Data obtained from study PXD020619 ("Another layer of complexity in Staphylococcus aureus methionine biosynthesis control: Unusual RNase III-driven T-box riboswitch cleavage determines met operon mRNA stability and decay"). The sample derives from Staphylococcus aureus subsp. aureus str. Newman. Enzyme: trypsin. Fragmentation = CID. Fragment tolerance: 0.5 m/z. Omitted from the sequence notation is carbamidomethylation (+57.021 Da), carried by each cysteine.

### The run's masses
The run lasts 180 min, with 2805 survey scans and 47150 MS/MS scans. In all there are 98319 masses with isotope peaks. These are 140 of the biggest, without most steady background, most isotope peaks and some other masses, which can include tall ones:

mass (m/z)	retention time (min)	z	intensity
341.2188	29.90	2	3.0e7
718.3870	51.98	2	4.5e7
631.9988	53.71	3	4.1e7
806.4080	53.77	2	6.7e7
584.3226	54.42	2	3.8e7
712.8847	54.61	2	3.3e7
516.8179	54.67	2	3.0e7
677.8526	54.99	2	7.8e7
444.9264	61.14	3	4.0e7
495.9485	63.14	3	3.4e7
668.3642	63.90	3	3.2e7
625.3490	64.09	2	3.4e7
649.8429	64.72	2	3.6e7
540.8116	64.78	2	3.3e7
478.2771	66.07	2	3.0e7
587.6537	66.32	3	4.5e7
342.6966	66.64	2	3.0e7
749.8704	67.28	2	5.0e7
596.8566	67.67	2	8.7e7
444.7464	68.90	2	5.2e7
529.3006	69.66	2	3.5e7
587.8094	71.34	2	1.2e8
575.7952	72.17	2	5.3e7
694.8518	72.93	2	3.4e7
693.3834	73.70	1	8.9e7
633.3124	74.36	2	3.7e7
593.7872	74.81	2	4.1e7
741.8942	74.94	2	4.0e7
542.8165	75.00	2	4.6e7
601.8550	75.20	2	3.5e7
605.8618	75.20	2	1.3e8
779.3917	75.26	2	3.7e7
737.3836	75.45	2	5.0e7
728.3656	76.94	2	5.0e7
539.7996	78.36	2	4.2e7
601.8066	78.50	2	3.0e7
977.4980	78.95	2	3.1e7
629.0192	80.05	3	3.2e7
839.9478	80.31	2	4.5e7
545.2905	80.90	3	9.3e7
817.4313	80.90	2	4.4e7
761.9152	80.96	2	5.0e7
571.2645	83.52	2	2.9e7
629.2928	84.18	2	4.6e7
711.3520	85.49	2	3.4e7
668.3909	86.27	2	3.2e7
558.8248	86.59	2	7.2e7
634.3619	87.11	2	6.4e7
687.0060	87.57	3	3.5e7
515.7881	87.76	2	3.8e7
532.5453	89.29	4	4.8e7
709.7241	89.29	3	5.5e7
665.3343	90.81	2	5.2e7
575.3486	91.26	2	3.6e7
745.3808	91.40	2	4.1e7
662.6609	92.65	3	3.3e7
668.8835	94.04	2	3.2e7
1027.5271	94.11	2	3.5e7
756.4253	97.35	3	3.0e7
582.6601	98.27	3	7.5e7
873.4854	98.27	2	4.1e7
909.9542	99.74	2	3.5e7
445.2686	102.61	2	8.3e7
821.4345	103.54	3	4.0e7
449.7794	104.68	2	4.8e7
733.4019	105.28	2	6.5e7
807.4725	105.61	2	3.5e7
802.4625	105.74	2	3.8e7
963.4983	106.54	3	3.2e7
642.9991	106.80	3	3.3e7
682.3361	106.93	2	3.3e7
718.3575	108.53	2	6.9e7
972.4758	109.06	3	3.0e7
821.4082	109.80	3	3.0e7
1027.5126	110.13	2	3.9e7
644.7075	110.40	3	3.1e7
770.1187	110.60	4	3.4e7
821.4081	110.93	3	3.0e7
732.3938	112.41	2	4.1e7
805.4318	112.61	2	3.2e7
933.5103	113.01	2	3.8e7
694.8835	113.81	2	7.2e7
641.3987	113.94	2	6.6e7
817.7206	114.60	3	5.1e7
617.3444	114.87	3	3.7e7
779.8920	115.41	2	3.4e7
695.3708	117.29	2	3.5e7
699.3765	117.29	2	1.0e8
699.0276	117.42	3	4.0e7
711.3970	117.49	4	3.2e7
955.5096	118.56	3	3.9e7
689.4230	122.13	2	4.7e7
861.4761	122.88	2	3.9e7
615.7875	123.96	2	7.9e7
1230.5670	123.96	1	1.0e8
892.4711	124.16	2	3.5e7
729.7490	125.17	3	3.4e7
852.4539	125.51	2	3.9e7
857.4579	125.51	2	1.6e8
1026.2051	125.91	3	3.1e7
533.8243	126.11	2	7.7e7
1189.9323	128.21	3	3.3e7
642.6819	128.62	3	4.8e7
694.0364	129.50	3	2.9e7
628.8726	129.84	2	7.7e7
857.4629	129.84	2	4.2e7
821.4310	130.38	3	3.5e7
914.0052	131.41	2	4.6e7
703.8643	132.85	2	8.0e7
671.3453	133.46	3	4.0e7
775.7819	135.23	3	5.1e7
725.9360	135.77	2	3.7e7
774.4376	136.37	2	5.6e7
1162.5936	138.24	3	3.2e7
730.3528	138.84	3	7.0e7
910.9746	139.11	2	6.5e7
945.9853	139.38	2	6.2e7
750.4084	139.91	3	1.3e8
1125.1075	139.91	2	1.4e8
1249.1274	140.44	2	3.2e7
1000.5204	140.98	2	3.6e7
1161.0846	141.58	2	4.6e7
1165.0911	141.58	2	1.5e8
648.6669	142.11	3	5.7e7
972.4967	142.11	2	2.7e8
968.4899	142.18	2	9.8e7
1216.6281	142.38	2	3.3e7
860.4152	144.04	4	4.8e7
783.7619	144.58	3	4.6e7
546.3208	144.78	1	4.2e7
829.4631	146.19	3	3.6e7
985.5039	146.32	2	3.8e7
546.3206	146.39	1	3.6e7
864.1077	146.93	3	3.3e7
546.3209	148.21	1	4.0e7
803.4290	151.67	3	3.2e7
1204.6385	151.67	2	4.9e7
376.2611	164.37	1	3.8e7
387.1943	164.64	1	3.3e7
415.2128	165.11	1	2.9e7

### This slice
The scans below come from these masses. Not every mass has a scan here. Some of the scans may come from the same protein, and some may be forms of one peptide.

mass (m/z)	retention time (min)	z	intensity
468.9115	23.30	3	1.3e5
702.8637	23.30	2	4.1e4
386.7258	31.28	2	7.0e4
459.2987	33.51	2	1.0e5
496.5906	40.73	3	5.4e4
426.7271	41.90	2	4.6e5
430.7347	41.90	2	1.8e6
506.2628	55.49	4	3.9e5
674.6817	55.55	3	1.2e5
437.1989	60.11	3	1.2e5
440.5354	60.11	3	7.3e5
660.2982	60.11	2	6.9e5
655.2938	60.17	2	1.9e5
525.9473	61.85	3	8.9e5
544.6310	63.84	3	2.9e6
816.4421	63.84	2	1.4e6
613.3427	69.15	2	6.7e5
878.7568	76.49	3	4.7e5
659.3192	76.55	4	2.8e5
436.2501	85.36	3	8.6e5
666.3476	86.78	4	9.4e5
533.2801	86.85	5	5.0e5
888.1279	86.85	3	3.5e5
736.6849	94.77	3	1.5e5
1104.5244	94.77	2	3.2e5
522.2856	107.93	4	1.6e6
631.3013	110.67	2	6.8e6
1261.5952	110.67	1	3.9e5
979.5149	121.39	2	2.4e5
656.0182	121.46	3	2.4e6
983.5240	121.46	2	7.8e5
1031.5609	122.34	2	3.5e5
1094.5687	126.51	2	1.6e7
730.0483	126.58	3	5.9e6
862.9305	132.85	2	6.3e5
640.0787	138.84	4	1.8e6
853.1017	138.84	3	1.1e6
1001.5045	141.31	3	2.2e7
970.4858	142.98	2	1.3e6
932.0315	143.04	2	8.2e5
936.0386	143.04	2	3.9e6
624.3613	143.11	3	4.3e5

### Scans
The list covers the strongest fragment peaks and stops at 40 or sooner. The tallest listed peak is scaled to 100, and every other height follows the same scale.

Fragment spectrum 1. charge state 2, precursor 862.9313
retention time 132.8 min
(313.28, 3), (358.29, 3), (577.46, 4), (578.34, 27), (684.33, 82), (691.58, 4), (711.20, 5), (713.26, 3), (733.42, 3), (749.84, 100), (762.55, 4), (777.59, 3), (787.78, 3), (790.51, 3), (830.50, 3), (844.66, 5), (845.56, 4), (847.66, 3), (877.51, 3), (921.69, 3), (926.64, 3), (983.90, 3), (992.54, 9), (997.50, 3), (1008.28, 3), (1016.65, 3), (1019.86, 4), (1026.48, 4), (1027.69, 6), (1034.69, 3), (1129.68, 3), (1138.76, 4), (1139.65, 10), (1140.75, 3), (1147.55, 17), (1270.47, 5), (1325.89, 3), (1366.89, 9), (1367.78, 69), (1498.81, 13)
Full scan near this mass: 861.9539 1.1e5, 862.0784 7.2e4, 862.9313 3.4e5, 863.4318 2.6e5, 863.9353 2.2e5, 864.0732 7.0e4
Top candidate: IIMPMFDDALPYYK[Label:13C(6)15N(2)] - almost certain, 99%
From: Uncharacterized protein (NWMN_0799, A0A0H3K6Z1)
Fragment matches:
358.29 → b3
578.34 → y4
684.33 → y11^2+
691.58 → y5
733.42 → b6
749.84 → y12^2+
762.55 → y6
830.50 → b7-H2O
877.51 → y7
992.54 → y8
1016.65 → b9-H2O
1034.69 → b9
1129.68 → b10-H2O
1139.65 → y9
1140.75 → y9 13C
1147.55 → b10
1367.78 → y11
1498.81 → y12

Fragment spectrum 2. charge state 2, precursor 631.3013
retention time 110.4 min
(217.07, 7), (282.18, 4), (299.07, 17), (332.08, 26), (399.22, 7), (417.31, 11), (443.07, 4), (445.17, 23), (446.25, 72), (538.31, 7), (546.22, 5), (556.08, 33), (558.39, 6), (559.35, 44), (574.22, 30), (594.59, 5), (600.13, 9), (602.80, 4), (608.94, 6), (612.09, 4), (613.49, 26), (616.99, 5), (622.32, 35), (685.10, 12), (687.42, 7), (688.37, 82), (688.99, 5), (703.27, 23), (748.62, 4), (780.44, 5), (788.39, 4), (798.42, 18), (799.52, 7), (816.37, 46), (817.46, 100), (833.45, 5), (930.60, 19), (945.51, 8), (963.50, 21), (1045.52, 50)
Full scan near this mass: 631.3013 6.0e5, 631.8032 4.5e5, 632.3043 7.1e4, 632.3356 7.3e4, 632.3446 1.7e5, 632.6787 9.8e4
Top candidate: TDDLEELFNR[Label:13C(6)15N(4)] - almost certain, 99%
From: Putative phosphoesterase NWMN_0885 (NWMN_0885, A6QFM5) (or a close relative)
Fragment matches:
217.07 → b2
282.18 → y2-NH3
299.07 → y2
332.08 → b3
417.31 → a4
445.17 → b4
446.25 → y3
546.22 → a5
559.35 → y4
574.22 → b5
622.32 → prec-H2O^2+
688.37 → y5
703.27 → b6
788.39 → a7
798.42 → b7-H2O
816.37 → b7
817.46 → y6
930.60 → y7
945.51 → b8-H2O
963.50 → b8
1045.52 → y8

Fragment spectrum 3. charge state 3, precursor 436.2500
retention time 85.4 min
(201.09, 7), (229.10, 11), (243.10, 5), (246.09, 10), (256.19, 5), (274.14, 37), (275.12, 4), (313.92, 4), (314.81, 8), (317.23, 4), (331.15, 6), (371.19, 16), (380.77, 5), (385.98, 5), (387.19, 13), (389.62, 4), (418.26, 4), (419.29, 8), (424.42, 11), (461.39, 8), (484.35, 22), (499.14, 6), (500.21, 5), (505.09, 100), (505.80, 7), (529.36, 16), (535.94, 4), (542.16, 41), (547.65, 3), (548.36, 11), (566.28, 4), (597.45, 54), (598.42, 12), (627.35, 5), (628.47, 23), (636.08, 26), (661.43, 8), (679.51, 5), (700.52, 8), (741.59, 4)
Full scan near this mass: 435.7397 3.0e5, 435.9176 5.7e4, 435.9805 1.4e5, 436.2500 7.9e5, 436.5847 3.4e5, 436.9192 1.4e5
Top candidate: EK[Label:13C(6)15N(2)]NDALVNLFK[Label:13C(6)15N(2)] - less likely, 30%
From: Aminoacyltransferase FemB (femB, P0A0A8), if the peptide is right
Fragment matches:
314.81 → y5^2+
371.19 → y6^2+
389.62 → b7^2+
529.36 → y4
566.28 → b5
628.47 → y5
661.43 → b6-H2O
679.51 → b6
741.59 → y6

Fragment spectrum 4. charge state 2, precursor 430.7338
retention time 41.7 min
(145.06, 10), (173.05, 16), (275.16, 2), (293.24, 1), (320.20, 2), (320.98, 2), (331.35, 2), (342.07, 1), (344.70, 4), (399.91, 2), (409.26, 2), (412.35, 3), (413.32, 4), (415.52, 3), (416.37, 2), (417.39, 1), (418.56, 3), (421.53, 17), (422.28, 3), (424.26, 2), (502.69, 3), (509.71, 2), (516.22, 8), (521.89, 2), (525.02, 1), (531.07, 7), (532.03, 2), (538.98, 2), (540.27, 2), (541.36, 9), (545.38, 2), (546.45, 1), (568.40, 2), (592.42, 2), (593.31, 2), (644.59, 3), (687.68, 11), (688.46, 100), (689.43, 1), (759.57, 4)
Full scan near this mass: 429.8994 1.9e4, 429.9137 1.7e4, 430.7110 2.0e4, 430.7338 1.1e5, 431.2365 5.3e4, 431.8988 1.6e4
Top candidate: TAFDTVAK[Label:13C(6)15N(2)] - less likely, 35%
From: Alkaline shock response membrane anchor protein AmaP (NWMN_2088, A0A0H3K9V4), if the peptide is right
Fragment matches:
145.06 → a2
173.05 → b2
320.20 → b3
344.70 → y6^2+
409.26 → y4-NH3
421.53 → prec-H2O^2+
541.36 → y5
688.46 → y6
689.43 → y6 13C
759.57 → y7

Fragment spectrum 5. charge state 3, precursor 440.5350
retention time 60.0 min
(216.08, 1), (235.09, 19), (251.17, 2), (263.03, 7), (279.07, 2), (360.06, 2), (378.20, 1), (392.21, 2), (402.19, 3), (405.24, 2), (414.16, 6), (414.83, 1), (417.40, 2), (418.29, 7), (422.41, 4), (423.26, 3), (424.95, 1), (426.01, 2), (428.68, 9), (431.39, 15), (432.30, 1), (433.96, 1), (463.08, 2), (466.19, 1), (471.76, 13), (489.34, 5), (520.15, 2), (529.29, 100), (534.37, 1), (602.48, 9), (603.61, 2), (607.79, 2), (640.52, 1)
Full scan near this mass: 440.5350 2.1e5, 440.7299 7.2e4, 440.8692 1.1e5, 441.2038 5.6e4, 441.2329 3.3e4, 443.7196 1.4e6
Top candidate: DFDDGHVYVSR[Label:13C(6)15N(4)] - almost certain, 99%
From: Alkaline shock response membrane anchor protein AmaP (NWMN_2088, A0A0H3K9V4)
Fragment matches:
235.09 → a2
263.03 → b2
414.16 → y7^2+
471.76 → y8^2+
529.29 → y9^2+

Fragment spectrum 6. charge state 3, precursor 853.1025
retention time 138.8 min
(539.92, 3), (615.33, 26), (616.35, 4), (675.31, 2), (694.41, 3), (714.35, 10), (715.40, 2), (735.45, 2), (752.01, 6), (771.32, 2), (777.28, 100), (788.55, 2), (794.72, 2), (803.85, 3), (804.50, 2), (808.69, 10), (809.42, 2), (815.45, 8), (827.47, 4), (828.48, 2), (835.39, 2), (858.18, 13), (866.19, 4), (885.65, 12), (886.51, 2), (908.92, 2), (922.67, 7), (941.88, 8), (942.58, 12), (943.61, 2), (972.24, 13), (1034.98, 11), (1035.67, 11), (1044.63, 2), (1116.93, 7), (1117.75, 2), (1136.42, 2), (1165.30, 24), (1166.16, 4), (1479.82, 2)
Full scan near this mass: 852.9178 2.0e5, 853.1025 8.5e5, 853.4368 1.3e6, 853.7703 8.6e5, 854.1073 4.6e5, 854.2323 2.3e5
Top candidate: LDPYWLYHLYDK[Label:13C(6)15N(2)]DIVPFEGR[Label:13C(6)15N(4)] - almost certain, 99%
From: Aminoacyltransferase FemB (femB, P0A0A8)
Fragment matches:
539.92 → y9^2+
615.33 → y5
616.35 → y5 13C
675.31 → b5
714.35 → y6
715.40 → y6 13C
735.45 → y12^2+
777.28 → y18^3+
788.55 → b6
803.85 → y13^2+
808.69 → b12^2+
809.42 → y7-H2O
827.47 → y7
828.48 → y7 13C
866.19 → b13^2+
885.65 → y14^2+
922.67 → b14^2+
941.88 → y15^2+
942.58 → y8
943.61 → y8 13C
972.24 → b15^2+
1034.98 → y16^2+
1116.93 → y17^2+
1165.30 → y18^2+
1479.82 → b11

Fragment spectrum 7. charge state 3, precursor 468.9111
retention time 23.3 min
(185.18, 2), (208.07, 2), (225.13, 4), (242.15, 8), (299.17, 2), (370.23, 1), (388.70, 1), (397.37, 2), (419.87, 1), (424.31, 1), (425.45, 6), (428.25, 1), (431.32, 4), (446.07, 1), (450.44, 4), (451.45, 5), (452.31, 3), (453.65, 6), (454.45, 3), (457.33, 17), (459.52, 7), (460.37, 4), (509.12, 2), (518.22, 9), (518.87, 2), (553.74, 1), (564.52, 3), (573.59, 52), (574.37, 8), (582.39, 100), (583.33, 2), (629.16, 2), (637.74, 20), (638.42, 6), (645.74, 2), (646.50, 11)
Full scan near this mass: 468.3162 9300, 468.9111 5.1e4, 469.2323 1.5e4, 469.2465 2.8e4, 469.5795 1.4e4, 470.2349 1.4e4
Top candidate: LQQELNDK[Label:13C(6)15N(2)]ENR[Label:13C(6)15N(4)] - almost certain, 99%
From: Aminoacyltransferase FemB (femB, P0A0A8)
Fragment matches:
225.13 → b2-NH3
242.15 → b2
299.17 → y2
397.37 → y6^2+
453.65 → y7^2+
518.22 → y8^2+
564.52 → y4
582.39 → y9^2+
637.74 → y10-H2O^2+ or y10-NH3^2+
646.50 → y10^2+

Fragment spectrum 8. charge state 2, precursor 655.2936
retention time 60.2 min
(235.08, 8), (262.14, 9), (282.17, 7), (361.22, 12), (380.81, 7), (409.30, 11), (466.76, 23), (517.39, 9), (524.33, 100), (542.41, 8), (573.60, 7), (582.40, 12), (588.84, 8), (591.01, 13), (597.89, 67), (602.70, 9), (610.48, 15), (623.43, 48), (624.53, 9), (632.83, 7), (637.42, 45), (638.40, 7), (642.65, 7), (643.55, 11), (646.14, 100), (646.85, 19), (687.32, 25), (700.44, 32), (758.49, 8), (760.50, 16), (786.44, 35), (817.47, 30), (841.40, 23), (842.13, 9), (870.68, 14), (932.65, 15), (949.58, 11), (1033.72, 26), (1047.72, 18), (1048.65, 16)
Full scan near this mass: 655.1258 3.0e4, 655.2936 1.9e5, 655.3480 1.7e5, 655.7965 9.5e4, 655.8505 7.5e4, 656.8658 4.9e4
Top candidate: DFDDGHVYVSR - almost certain, 99%
From: Alkaline shock response membrane anchor protein AmaP (NWMN_2088, A0A0H3K9V4)
Fragment matches:
235.08 → a2
262.14 → y2
361.22 → y3
380.81 → y6^2+
409.30 → y7^2+
524.33 → y4
588.84 → y10-H2O^2+
597.89 → y10^2+
623.43 → y5
624.53 → y5 13C
646.14 → prec-H2O^2+
687.32 → b6
760.50 → y6
786.44 → b7
817.47 → y7
932.65 → y8
949.58 → b8
1047.72 → y9

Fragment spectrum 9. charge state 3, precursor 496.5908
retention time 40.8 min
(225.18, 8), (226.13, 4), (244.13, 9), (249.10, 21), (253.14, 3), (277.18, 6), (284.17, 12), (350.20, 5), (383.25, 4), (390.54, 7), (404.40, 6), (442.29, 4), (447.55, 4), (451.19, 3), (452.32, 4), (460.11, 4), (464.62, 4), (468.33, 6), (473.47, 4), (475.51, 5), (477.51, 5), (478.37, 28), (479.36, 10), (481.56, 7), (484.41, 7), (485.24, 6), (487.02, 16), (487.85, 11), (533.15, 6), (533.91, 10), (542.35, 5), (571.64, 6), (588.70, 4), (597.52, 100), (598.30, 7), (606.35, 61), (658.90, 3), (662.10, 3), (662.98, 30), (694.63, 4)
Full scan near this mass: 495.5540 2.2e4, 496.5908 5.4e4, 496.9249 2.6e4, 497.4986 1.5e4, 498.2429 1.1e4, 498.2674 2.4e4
Top candidate: YLQQHQCLYVK[Label:13C(6)15N(2)] - almost certain, 98%
From: Aminoacyltransferase FemB (femB, P0A0A8)
Fragment matches:
249.10 → a2
277.18 → b2
478.37 → y7^2+
542.35 → y8^2+
606.35 → y9^2+
662.98 → y10^2+

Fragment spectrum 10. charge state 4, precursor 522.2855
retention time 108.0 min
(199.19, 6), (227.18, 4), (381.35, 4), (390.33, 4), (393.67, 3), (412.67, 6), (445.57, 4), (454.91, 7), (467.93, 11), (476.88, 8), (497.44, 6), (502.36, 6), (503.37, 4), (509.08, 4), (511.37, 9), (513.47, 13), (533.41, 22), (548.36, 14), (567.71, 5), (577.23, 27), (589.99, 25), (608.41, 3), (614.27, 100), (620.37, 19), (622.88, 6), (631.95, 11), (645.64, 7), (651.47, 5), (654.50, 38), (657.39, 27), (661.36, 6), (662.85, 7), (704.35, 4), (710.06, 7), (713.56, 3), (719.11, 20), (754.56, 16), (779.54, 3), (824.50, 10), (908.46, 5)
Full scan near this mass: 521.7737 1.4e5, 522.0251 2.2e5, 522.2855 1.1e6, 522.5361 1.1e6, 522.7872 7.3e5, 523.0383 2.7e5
Top candidate: VQHLTAEEIIQYISDAKK - almost certain, 99%
From: 2,3,4,5-tetrahydropyridine-2,6-dicarboxylate N-acetyltransferase (dapH, Q9EZ10)
Fragment matches:
390.33 → b7^2+
454.91 → b8^2+
476.88 → y8^2+
511.37 → b9^2+
533.41 → y9^2+
548.36 → y5
589.99 → y10^2+
620.37 → y16^3+
622.88 → b11-H2O^2+
631.95 → b11^2+
654.50 → y11^2+
657.39 → y17-H2O^3+ or y17-NH3^3+
661.36 → y6
713.56 → b12^2+
719.11 → y12^2+
754.56 → y13^2+
779.54 → b7
824.50 → y7
908.46 → b8

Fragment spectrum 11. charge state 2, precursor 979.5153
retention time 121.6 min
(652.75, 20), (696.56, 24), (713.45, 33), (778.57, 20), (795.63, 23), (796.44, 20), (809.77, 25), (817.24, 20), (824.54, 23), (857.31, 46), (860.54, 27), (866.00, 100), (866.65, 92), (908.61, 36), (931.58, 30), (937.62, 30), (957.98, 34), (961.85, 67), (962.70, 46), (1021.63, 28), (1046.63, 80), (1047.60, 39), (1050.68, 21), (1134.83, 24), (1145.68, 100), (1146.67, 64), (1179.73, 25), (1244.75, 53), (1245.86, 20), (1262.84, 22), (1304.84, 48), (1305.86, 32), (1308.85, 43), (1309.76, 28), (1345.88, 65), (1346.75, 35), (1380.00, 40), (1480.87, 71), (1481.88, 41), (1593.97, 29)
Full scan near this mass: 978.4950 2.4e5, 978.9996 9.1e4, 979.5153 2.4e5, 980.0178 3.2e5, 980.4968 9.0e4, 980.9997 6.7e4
Relative to scan 10, this peptide measures about 128.10 Da lighter. Shared peaks include scan 10's b8 and b12^2+. Moved by the same mass: that scan's y7 to 696.56 (y6 here).
Top candidate: VQHLTAEEIIQYISDAK - almost certain, 99%
From: 2,3,4,5-tetrahydropyridine-2,6-dicarboxylate N-acetyltransferase (dapH, Q9EZ10)
Fragment matches:
696.56 → y6
713.45 → b12^2+
824.54 → y7
866.00 → y15^2+
908.61 → b8
937.62 → y8
1021.63 → b9
1050.68 → y9
1134.83 → b10
1179.73 → y10
1244.75 → b11-H2O
1245.86 → b11-H2O 13C
1262.84 → b11
1308.85 → y11
1309.76 → y11 13C
1380.00 → y12
1480.87 → y13
1481.88 → y13 13C
1593.97 → y14

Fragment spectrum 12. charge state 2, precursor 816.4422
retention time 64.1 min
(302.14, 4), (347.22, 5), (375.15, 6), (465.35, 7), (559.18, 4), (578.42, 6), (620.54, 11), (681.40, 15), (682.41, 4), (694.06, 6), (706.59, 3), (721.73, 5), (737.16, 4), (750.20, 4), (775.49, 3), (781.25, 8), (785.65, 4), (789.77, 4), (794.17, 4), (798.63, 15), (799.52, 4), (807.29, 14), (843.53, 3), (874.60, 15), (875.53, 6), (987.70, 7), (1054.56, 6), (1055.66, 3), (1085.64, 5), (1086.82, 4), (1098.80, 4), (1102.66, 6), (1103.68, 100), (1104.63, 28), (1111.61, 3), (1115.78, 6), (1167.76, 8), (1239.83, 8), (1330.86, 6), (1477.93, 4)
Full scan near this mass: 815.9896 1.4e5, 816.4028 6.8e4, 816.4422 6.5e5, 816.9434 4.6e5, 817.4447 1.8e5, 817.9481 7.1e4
Top candidate: ASSFK[Label:13C(6)15N(2)]PTNNVIYFK[Label:13C(6)15N(2)] - almost certain, 99%
From: Putative phosphoesterase NWMN_0885 (NWMN_0885, A6QFM5) (or a close relative)
Fragment matches:
302.14 → y2
375.15 → b4-H2O
465.35 → y3
578.42 → y4
620.54 → y10^2+
694.06 → y11^2+
781.25 → y13^2+
807.29 → prec-H2O^2+
1054.56 → b10
1055.66 → b10 13C
1085.64 → y9-H2O
1086.82 → y9-H2O 13C
1103.68 → y9
1104.63 → y9 13C
1167.76 → b11
1239.83 → y10
1330.86 → b12
1477.93 → b13

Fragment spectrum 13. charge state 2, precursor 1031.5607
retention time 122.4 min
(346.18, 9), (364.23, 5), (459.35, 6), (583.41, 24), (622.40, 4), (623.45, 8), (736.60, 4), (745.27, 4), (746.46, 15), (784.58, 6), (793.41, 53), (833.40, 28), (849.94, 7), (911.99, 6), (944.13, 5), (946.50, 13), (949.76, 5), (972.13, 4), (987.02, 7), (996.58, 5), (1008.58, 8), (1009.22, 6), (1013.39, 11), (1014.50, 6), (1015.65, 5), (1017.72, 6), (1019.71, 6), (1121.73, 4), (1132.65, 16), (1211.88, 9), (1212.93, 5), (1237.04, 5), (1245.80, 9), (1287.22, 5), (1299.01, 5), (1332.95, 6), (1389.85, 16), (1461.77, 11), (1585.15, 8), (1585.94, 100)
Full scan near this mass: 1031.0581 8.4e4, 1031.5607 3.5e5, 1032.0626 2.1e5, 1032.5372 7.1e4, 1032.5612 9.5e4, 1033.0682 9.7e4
Top candidate: VYTIPVGSIDALSYPTLSR[Label:13C(6)15N(4)] - almost certain, 99%
From: UDP-N-acetylglucosamine--peptide N-acetylglucosaminyltransferase GtfA subunit (gtfA, A0A0H3KAU8)
Fragment matches:
346.18 → b3-H2O
364.23 → b3
459.35 → b4-H2O
583.41 → y5
623.45 → y11^2+
745.27 → y14^2+
746.46 → y6
784.58 → y15-H2O^2+
793.41 → y15^2+
833.40 → y7
849.94 → y16^2+
946.50 → y8
1132.65 → y10
1211.88 → b12-H2O
1212.93 → b12-H2O 13C
1245.80 → y11
1332.95 → y12
1389.85 → y13
1461.77 → b14-H2O
1585.94 → y15

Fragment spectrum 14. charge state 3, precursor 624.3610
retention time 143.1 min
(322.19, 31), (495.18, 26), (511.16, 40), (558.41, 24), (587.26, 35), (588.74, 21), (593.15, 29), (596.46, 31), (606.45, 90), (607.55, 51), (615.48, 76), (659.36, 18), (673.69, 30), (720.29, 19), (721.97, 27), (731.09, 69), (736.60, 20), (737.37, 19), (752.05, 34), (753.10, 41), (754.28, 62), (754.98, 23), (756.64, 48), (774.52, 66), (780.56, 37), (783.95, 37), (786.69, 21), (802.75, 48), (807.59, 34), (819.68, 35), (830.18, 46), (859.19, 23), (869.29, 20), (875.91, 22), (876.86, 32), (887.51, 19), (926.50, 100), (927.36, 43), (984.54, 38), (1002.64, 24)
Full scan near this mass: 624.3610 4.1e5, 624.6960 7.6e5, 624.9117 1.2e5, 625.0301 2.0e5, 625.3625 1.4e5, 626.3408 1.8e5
Top candidate: VLVPLAYIDLDEYVLK[Label:13C(6)15N(2)] - about even, 50%; VIVPLAYIDLDEYVLK[Label:13C(6)15N(2)] - about even, 50%
From: Aminoacyltransferase FemB (femB, P0A0A8)
Fragment matches (first sequence):
558.41 → y9^2+
659.36 → y5
753.10 → b13^2+
756.64 → b7
774.52 → y6
780.56 → y13^2+
802.75 → b14^2+
830.18 → y14^2+
859.19 → b15^2+
887.51 → y7
984.54 → b9
1002.64 → y8

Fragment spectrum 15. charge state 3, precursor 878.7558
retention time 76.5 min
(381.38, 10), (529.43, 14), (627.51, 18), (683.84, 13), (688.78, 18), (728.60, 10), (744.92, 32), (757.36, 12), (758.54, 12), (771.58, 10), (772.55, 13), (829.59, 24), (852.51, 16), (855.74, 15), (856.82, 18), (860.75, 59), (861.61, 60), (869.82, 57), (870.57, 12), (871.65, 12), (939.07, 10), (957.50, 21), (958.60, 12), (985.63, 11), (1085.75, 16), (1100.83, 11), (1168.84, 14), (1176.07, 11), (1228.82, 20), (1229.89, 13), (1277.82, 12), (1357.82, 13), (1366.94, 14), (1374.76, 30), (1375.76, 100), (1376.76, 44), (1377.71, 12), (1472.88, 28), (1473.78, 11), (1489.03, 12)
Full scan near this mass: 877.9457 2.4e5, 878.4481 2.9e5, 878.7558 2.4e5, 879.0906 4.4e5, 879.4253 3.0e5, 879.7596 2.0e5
Top candidate: MK[Label:13C(6)15N(2)]QQNYINETQYQQAMSQLNR[Label:13C(6)15N(4)] - highly likely, 90%
From: Monofunctional glycosyltransferase (mgt, A6QI56)
Fragment matches:
627.51 → y5
688.78 → y11^2+
758.54 → y6
829.59 → y7
860.75 → y14^2+
939.07 → b15^2+
957.50 → y8
958.60 → y8 13C
1085.75 → y9
1168.84 → b19^2+

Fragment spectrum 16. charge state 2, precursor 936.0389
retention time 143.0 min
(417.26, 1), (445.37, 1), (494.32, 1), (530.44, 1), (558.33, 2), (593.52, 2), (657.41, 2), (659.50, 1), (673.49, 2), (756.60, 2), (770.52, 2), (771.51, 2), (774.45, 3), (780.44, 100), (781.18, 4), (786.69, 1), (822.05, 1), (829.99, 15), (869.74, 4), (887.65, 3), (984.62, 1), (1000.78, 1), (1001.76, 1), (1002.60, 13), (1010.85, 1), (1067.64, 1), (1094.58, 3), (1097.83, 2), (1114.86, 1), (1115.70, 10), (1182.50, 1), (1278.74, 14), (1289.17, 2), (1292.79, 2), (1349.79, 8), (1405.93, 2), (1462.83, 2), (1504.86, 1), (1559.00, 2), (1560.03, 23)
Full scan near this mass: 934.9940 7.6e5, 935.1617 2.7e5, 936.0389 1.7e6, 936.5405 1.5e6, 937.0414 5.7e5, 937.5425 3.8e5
Top candidate: VLVPLAYIDLDEYVLK[Label:13C(6)15N(2)] - about even, 50%; VIVPLAYIDLDEYVLK[Label:13C(6)15N(2)] - about even, 50%
From: Aminoacyltransferase FemB (femB, P0A0A8)
Fragment matches (first sequence):
530.44 → y4
558.33 → y9^2+
593.52 → b6
659.50 → y5
774.45 → y6
780.44 → y13^2+
829.99 → y14^2+
869.74 → b8
887.65 → y7
1002.60 → y8
1097.83 → b10
1115.70 → y9
1278.74 → y10
1349.79 → y11
1504.86 → b13
1560.03 → y13

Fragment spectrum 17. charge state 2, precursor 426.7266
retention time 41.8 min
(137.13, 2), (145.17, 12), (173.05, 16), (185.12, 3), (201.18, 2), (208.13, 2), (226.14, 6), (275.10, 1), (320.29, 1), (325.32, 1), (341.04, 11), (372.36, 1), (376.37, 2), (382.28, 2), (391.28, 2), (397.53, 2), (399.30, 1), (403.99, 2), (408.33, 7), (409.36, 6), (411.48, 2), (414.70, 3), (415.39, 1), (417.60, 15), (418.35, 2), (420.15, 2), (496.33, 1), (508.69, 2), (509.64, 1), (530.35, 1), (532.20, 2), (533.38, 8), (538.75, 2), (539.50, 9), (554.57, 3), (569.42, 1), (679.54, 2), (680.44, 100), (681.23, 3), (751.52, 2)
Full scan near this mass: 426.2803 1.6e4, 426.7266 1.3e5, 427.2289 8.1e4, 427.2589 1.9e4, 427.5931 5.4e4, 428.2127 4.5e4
Top candidate: TAFDTVAK - highly likely, 90%
From: Alkaline shock response membrane anchor protein AmaP (NWMN_2088, A0A0H3K9V4)
Fragment matches:
145.17 → a2
173.05 → b2
341.04 → y6^2+
417.60 → prec-H2O^2+
533.38 → y5
680.44 → y6
751.52 → y7

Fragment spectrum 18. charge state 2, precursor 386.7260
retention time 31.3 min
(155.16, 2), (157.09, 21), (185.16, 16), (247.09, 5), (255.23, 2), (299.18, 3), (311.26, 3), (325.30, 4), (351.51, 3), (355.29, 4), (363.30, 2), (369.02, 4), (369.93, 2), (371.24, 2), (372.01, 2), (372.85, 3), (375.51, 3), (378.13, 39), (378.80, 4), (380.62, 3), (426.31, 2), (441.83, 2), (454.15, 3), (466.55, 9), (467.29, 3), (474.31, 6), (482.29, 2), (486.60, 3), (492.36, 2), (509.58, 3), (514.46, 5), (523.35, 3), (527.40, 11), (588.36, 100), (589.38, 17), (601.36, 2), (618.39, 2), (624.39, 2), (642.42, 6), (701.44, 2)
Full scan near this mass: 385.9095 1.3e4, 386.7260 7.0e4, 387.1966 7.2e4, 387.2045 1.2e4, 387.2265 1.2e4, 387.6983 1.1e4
Top candidate: AINYGVK[Label:13C(6)15N(2)] - almost certain, 99%
From: Aminoacyltransferase FemB (femB, P0A0A8)
Fragment matches:
155.16 → y1
157.09 → a2
185.16 → b2
299.18 → b3
311.26 → y3
378.13 → prec-H2O^2+
474.31 → y4
588.36 → y5
589.38 → y5 13C
601.36 → b6-NH3
618.39 → b6
701.44 → y6

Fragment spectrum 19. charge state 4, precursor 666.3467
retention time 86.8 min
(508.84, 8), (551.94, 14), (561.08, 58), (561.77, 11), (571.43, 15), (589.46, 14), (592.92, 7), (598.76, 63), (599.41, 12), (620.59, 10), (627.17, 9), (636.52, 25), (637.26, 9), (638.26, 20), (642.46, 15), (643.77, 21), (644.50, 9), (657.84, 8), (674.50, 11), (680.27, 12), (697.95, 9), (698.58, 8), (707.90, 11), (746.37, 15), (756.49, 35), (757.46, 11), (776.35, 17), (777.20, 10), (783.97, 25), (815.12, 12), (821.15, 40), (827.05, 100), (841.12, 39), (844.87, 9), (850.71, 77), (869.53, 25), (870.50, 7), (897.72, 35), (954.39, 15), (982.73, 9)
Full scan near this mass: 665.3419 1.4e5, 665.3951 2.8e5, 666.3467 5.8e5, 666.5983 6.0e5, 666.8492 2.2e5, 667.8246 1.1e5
Top candidate: IAELDK[Label:13C(6)15N(2)]QIDHDQHELLNASELSK[Label:13C(6)15N(2)] - almost certain, 99%
From: Aminoacyltransferase FemB (femB, P0A0A8)
Fragment matches:
561.08 → b14^3+
571.43 → y5
598.76 → b15^3+
642.46 → y6
643.77 → b11^2+
707.90 → b12^2+ or y18^3+
746.37 → y13^2+ or y19^3+
756.49 → y7
757.46 → y7 13C
776.35 → b13^2+
783.97 → y20^3+
815.12 → y14^2+
827.05 → y21^3+
841.12 → b14^2+
850.71 → y22^3+
869.53 → y8
870.50 → y8 13C
897.72 → b15^2+
954.39 → b16^2+
982.73 → y9

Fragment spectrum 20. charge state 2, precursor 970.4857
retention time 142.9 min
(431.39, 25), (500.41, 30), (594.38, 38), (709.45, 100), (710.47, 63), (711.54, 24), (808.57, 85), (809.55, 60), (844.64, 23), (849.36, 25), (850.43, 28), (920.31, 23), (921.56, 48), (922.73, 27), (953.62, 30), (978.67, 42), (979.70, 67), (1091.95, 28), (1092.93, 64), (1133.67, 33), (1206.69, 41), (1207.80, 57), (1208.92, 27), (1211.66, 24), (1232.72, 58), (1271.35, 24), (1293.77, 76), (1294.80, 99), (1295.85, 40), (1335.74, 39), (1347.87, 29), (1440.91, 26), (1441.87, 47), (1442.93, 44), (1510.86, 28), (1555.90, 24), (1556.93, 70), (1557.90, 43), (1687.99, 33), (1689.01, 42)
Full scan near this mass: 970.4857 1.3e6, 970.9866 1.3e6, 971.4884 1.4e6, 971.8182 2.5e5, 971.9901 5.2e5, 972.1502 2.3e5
Top candidate: GPVMDFSDLGLVDYYLK[Label:13C(6)15N(2)] - almost certain, 99%
From: Aminoacyltransferase FemB (femB, P0A0A8)
Fragment matches:
431.39 → y3
500.41 → b5
594.38 → y4
709.45 → y5
808.57 → y6
849.36 → b8
921.56 → y7
922.73 → y7 13C
978.67 → y8
1206.69 → y10
1293.77 → y11
1440.91 → y12
1555.90 → y13

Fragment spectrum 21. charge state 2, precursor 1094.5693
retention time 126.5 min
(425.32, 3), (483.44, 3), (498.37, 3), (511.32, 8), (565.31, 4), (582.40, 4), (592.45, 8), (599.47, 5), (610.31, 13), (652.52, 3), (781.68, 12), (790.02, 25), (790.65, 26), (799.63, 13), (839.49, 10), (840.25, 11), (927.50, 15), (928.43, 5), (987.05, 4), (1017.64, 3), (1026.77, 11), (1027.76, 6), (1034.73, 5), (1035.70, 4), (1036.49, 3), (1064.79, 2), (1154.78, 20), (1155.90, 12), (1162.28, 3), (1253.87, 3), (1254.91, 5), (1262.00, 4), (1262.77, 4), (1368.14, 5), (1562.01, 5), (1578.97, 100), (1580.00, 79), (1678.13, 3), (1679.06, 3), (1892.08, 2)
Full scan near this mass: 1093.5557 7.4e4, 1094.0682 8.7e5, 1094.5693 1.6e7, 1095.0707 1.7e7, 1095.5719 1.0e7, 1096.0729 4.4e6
Top candidate: TDFFVPNNVQVQSLTEAIR[Label:13C(6)15N(4)] - almost certain, 99%
From: Alkaline shock response membrane anchor protein AmaP (NWMN_2088, A0A0H3K9V4)
Fragment matches:
483.44 → a4
498.37 → y4
511.32 → b4
592.45 → b5-H2O
599.47 → y5
610.31 → b5
790.02 → y14^2+
799.63 → y7
839.49 → y15^2+
927.50 → y8
928.43 → y8 13C
1017.64 → b9-NH3
1026.77 → y9
1027.76 → y9 13C
1034.73 → b9
1035.70 → b9 13C
1154.78 → y10
1155.90 → y10 13C
1253.87 → y11
1578.97 → y14
1580.00 → y14 13C
1678.13 → y15
1679.06 → y15 13C

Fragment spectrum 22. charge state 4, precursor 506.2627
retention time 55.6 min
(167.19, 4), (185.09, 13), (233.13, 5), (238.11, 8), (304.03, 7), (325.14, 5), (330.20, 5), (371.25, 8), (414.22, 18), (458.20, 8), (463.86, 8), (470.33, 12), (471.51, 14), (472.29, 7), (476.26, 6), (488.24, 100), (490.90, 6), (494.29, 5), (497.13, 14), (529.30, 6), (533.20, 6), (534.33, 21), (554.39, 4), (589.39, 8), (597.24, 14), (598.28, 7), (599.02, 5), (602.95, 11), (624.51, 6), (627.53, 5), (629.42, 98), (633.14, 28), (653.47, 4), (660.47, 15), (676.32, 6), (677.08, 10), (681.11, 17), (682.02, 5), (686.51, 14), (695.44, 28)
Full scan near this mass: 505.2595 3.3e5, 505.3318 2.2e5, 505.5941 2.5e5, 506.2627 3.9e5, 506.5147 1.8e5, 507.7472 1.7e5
Top candidate: K[Label:13C(6)15N(2)]PGLYK[Label:13C(6)15N(2)]DFDDGHVYVSR[Label:13C(6)15N(4)] - almost certain, 99%
From: Alkaline shock response membrane anchor protein AmaP (NWMN_2088, A0A0H3K9V4)
Fragment matches:
167.19 → y1-H2O
185.09 → y1
371.25 → y3
414.22 → y7^2+
497.13 → b13^3+
529.30 → y9^2+
534.33 → y4
589.39 → b10-H2O^2+
597.24 → y15^3+
602.95 → y10^2+
629.42 → y16^3+
633.14 → y5
660.47 → y11^2+
686.51 → b12-H2O^2+ or b6-NH3
695.44 → b12^2+

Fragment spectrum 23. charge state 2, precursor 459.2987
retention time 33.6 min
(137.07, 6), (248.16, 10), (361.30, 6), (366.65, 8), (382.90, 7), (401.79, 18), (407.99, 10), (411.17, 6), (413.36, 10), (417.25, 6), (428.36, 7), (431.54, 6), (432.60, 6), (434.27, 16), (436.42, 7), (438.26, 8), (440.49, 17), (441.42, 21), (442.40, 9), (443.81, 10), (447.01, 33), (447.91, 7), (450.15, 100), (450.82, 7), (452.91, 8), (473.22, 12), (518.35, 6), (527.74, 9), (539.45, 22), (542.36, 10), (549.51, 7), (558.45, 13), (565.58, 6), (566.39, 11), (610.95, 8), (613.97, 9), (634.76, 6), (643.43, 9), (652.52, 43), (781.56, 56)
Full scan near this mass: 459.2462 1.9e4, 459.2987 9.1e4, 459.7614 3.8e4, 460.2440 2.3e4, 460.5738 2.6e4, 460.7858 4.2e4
Top candidate: K[Label:13C(6)15N(2)]EIVAALR[Label:13C(6)15N(4)] - almost certain, 99%
From: 2,3,4,5-tetrahydropyridine-2,6-dicarboxylate N-acetyltransferase (dapH, Q9EZ10)
Fragment matches:
248.16 → b2-H2O
361.30 → b3-H2O
440.49 → y4
450.15 → prec-H2O^2+
539.45 → y5
549.51 → b5
652.52 → y6
781.56 → y7

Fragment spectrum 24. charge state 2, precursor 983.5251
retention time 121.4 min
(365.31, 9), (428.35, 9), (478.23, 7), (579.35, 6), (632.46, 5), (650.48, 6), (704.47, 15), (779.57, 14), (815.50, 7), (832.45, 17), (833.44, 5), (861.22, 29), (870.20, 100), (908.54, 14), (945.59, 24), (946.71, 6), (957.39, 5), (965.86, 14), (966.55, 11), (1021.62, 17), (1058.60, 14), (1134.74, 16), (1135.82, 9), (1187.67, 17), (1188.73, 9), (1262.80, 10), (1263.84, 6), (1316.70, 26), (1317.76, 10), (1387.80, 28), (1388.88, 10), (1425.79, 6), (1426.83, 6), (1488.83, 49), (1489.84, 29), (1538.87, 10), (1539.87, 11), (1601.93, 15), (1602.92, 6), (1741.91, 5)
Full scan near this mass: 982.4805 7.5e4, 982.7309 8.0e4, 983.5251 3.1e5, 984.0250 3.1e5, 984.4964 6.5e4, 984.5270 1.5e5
Relative to scan 11, the neutral mass is about 8.02 Da heavier. Shared peaks include that scan's b8, b9, b10 and b11. Shifted by that mass: scan 11's y6 to 704.47, y7 to 832.45, y8 to 945.59, y9 to 1058.60, y10 to 1187.67.
Top candidate: VQHLTAEEIIQYISDAK[Label:13C(6)15N(2)] - almost certain, 99%
From: 2,3,4,5-tetrahydropyridine-2,6-dicarboxylate N-acetyltransferase (dapH, Q9EZ10)
Fragment matches:
365.31 → b3
428.35 → y4
478.23 → b4
579.35 → b5
632.46 → b6-H2O
650.48 → b6
704.47 → y6
779.57 → b7
815.50 → y7-NH3
832.45 → y7
833.44 → y7 13C
861.22 → y15-H2O^2+
870.20 → y15^2+
908.54 → b8
945.59 → y8
946.71 → y8 13C
1021.62 → b9
1058.60 → y9
1134.74 → b10
1135.82 → b10 13C
1187.67 → y10
1188.73 → y10 13C
1262.80 → b11
1263.84 → b11 13C
1316.70 → y11
1317.76 → y11 13C
1387.80 → y12
1388.88 → y12 13C
1425.79 → b12
1426.83 → b12 13C
1488.83 → y13
1489.84 → y13 13C
1538.87 → b13
1539.87 → b13 13C
1601.93 → y14
1602.92 → y14 13C

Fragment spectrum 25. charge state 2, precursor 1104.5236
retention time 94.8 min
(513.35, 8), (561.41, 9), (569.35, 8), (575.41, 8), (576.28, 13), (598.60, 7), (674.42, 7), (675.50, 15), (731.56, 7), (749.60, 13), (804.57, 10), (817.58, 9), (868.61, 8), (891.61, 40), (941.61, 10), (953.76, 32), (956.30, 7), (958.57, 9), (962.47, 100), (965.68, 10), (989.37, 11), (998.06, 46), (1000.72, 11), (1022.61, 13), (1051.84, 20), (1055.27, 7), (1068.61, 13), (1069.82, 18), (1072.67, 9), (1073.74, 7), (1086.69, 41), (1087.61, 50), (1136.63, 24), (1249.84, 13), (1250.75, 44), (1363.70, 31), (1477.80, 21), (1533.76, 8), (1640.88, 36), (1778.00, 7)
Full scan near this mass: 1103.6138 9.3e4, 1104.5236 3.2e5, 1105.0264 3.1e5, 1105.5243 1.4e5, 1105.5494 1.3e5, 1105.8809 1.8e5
Top candidate: VNAPSVYNINNMSENFTQR[Label:13C(6)15N(4)] - almost certain, 99%
From: Monofunctional glycosyltransferase (mgt, A6QI56)
Fragment matches:
561.41 → y4
675.50 → y5
731.56 → b7
804.57 → y6
817.58 → a8
891.61 → y7
941.61 → b9-NH3
953.76 → y16-H2O^2+
958.57 → b9
962.47 → y16^2+
989.37 → y17-H2O^2+
998.06 → y17^2+
1022.61 → y8
1055.27 → y18^2+
1072.67 → b10
1073.74 → b10 13C
1136.63 → y9
1250.75 → y10
1363.70 → y11
1477.80 → y12
1533.76 → b14
1640.88 → y13
1778.00 → b16-NH3

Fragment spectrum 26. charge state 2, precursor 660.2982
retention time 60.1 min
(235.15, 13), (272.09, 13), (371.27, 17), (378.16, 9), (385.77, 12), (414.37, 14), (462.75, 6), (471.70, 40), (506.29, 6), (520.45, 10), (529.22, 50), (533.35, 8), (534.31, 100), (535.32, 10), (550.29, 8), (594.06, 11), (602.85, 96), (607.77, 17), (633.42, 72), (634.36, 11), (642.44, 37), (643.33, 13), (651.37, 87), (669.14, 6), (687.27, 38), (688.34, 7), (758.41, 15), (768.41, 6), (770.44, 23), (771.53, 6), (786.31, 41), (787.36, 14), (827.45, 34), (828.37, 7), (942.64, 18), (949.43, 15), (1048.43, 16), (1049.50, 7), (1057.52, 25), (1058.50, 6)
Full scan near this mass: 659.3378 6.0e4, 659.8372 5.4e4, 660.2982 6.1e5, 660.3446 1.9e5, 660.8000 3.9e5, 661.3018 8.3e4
Same neutral mass as scan 5, in a different charge state and at about the same time. Shared peaks include scan 5's y7^2+, y8^2+ and y9^2+.
Top candidate: DFDDGHVYVSR[Label:13C(6)15N(4)] - almost certain, 99%
From: Alkaline shock response membrane anchor protein AmaP (NWMN_2088, A0A0H3K9V4)
Fragment matches:
235.15 → a2
272.09 → y2
371.27 → y3
378.16 → b3
385.77 → y6^2+
414.37 → y7^2+
462.75 → y8-H2O^2+
471.70 → y8^2+
520.45 → y9-H2O^2+
529.22 → y9^2+
534.31 → y4
535.32 → y4 13C
550.29 → b5
602.85 → y10^2+
633.42 → y5
634.36 → y5 13C
651.37 → prec-H2O^2+
669.14 → b6-H2O
687.27 → b6
688.34 → b6 13C
768.41 → b7-H2O
770.44 → y6
771.53 → y6 13C
786.31 → b7
787.36 → b7 13C
827.45 → y7
828.37 → y7 13C
942.64 → y8
949.43 → b8
1048.43 → b9
1049.50 → b9 13C
1057.52 → y9
1058.50 → y9 13C

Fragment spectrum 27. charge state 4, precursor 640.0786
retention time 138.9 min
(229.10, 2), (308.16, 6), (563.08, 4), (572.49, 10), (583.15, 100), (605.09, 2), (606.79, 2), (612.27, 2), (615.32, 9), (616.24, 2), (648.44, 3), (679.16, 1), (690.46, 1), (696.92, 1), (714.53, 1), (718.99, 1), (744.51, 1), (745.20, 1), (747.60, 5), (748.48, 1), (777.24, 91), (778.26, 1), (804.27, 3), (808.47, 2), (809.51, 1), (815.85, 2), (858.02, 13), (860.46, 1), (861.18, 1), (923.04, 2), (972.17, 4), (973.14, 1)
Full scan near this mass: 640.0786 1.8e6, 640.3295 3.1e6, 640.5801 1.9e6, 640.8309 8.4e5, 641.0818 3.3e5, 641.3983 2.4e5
The same neutral mass as scan 6, in a different charge state and at about the same time. Shared peaks include that scan's b15^2+, y5, y13^2+ and y18^3+.
Top candidate: LDPYWLYHLYDK[Label:13C(6)15N(2)]DIVPFEGR[Label:13C(6)15N(4)] - highly likely, 90%
From: Aminoacyltransferase FemB (femB, P0A0A8)
Fragment matches:
229.10 → b2
615.32 → y5
616.24 → y5 13C
648.44 → b15^3+
777.24 → y18^3+
804.27 → y13^2+
972.17 → b15^2+

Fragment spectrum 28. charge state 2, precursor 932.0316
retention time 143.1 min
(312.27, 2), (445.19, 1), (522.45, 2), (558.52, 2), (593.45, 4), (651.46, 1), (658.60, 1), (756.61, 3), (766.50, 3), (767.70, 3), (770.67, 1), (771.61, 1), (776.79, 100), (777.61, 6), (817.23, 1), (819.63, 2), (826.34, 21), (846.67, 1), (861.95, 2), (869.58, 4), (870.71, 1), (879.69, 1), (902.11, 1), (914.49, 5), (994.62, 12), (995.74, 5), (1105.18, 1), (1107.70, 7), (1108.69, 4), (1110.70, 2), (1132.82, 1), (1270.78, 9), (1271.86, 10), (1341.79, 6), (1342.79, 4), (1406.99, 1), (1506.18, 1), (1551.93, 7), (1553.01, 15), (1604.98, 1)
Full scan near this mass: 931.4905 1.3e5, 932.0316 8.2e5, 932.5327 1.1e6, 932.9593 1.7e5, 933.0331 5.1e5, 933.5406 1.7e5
Top candidate: VLVPLAYIDLDEYVLK - about even, 50%; VIVPLAYIDLDEYVLK - about even, 50%
From: Aminoacyltransferase FemB (femB, P0A0A8)
Fragment matches (first sequence):
593.45 → b6
651.46 → y5
756.61 → b7
766.50 → y6
776.79 → y13^2+
826.34 → y14^2+
869.58 → b8
870.71 → b8 13C
994.62 → y8
995.74 → y8 13C
1107.70 → y9
1108.69 → y9 13C
1270.78 → y10
1551.93 → y13

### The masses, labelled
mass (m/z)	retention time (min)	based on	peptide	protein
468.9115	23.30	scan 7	LQQELNDK[Label:13C(6)15N(2)]ENR[Label:13C(6)15N(4)]	femB
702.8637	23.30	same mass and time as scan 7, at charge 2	LQQELNDK[Label:13C(6)15N(2)]ENR[Label:13C(6)15N(4)]	femB
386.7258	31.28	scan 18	AINYGVK[Label:13C(6)15N(2)]	femB
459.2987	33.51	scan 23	K[Label:13C(6)15N(2)]EIVAALR[Label:13C(6)15N(4)]	dapH
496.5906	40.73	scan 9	YLQQHQCLYVK[Label:13C(6)15N(2)]	femB
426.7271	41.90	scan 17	TAFDTVAK	Alkaline shock response membrane anchor protein AmaP (A0A0H3K9V4)
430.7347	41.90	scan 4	TAFDTVAK[Label:13C(6)15N(2)] (only a guess)	Alkaline shock response membrane anchor protein AmaP (A0A0H3K9V4), if the peptide is right
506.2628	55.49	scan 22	K[Label:13C(6)15N(2)]PGLYK[Label:13C(6)15N(2)]DFDDGHVYVSR[Label:13C(6)15N(4)]	Alkaline shock response membrane anchor protein AmaP (A0A0H3K9V4)
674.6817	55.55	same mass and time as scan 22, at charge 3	K[Label:13C(6)15N(2)]PGLYK[Label:13C(6)15N(2)]DFDDGHVYVSR[Label:13C(6)15N(4)]	Alkaline shock response membrane anchor protein AmaP (A0A0H3K9V4)
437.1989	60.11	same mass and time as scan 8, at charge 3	DFDDGHVYVSR	Alkaline shock response membrane anchor protein AmaP (A0A0H3K9V4)
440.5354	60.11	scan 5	DFDDGHVYVSR[Label:13C(6)15N(4)]	Alkaline shock response membrane anchor protein AmaP (A0A0H3K9V4)
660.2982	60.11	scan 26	DFDDGHVYVSR[Label:13C(6)15N(4)]	Alkaline shock response membrane anchor protein AmaP (A0A0H3K9V4)
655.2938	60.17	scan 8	DFDDGHVYVSR	Alkaline shock response membrane anchor protein AmaP (A0A0H3K9V4)
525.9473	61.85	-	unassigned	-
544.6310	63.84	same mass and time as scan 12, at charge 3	ASSFK[Label:13C(6)15N(2)]PTNNVIYFK[Label:13C(6)15N(2)]	NWMN_0885 (or a close relative)
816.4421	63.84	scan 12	ASSFK[Label:13C(6)15N(2)]PTNNVIYFK[Label:13C(6)15N(2)]	NWMN_0885 (or a close relative)
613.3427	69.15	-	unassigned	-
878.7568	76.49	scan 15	MK[Label:13C(6)15N(2)]QQNYINETQYQQAMSQLNR[Label:13C(6)15N(4)]	mgt
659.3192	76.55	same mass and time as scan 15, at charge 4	MK[Label:13C(6)15N(2)]QQNYINETQYQQAMSQLNR[Label:13C(6)15N(4)]	mgt
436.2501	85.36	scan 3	EK[Label:13C(6)15N(2)]NDALVNLFK[Label:13C(6)15N(2)] (only a guess)	femB, if the peptide is right
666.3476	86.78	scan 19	IAELDK[Label:13C(6)15N(2)]QIDHDQHELLNASELSK[Label:13C(6)15N(2)]	femB
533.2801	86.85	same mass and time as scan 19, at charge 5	IAELDK[Label:13C(6)15N(2)]QIDHDQHELLNASELSK[Label:13C(6)15N(2)]	femB
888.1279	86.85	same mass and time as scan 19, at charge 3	IAELDK[Label:13C(6)15N(2)]QIDHDQHELLNASELSK[Label:13C(6)15N(2)]	femB
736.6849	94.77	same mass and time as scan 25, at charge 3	VNAPSVYNINNMSENFTQR[Label:13C(6)15N(4)]	mgt
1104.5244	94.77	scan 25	VNAPSVYNINNMSENFTQR[Label:13C(6)15N(4)]	mgt
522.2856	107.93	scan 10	VQHLTAEEIIQYISDAKK	dapH
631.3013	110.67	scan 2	TDDLEELFNR[Label:13C(6)15N(4)]	NWMN_0885 (or a close relative)
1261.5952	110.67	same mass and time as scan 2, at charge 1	TDDLEELFNR[Label:13C(6)15N(4)]	NWMN_0885 (or a close relative)
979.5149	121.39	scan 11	VQHLTAEEIIQYISDAK	dapH
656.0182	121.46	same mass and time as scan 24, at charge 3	VQHLTAEEIIQYISDAK[Label:13C(6)15N(2)]	dapH
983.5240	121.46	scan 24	VQHLTAEEIIQYISDAK[Label:13C(6)15N(2)]	dapH
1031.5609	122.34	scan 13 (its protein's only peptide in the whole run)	VYTIPVGSIDALSYPTLSR[Label:13C(6)15N(4)]	gtfA (rests on one peptide)
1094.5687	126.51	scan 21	TDFFVPNNVQVQSLTEAIR[Label:13C(6)15N(4)]	Alkaline shock response membrane anchor protein AmaP (A0A0H3K9V4)
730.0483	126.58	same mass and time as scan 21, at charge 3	TDFFVPNNVQVQSLTEAIR[Label:13C(6)15N(4)]	Alkaline shock response membrane anchor protein AmaP (A0A0H3K9V4)
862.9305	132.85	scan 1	IIMPMFDDALPYYK[Label:13C(6)15N(2)]	Uncharacterized protein (A0A0H3K6Z1)
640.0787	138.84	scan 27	LDPYWLYHLYDK[Label:13C(6)15N(2)]DIVPFEGR[Label:13C(6)15N(4)]	femB
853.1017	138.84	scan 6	LDPYWLYHLYDK[Label:13C(6)15N(2)]DIVPFEGR[Label:13C(6)15N(4)]	femB
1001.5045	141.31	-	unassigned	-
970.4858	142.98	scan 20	GPVMDFSDLGLVDYYLK[Label:13C(6)15N(2)]	femB
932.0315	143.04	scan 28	VLVPLAYIDLDEYVLK (I or L uncertain)	femB
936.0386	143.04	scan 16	VLVPLAYIDLDEYVLK[Label:13C(6)15N(2)] (I or L uncertain)	femB
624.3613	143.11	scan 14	VLVPLAYIDLDEYVLK[Label:13C(6)15N(2)] (I or L uncertain)	femB

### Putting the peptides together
- Scans 2 and 12: 2 peptides of Putative phosphoesterase NWMN_0885 (NWMN_0885, A6QFM5). These scans cover residues 72-85 and 89-98 of its 169 residues. Each could also come from a close relative.
- Scans 5, 8, 17, 21, 22 and 26: 4 peptides of Alkaline shock response membrane anchor protein AmaP (NWMN_2088, A0A0H3K9V4). These scans cover residues 76-92, 98-105 and 131-149 of its 182 residues. Scan 4 may belong here too.
- Scans 6, 7, 9, 14, 16, 18, 19, 20, 27 and 28: 7 peptides of Aminoacyltransferase FemB (femB, P0A0A8). These scans cover residues 75-91, 96-126, 187-193, 237-263 and 281-303 of its 419 residues. Scan 3 may belong here too.
- Scans 10, 11, 23 and 24: 3 peptides of 2,3,4,5-tetrahydropyridine-2,6-dicarboxylate N-acetyltransferase (dapH, Q9EZ10). These scans cover residues 2-19 and 228-235 of its 239 residues.
- Scans 15 and 25: 2 peptides of Monofunctional glycosyltransferase (mgt, A6QI56). These scans cover residues 223-241 and 249-269 of its 269 residues.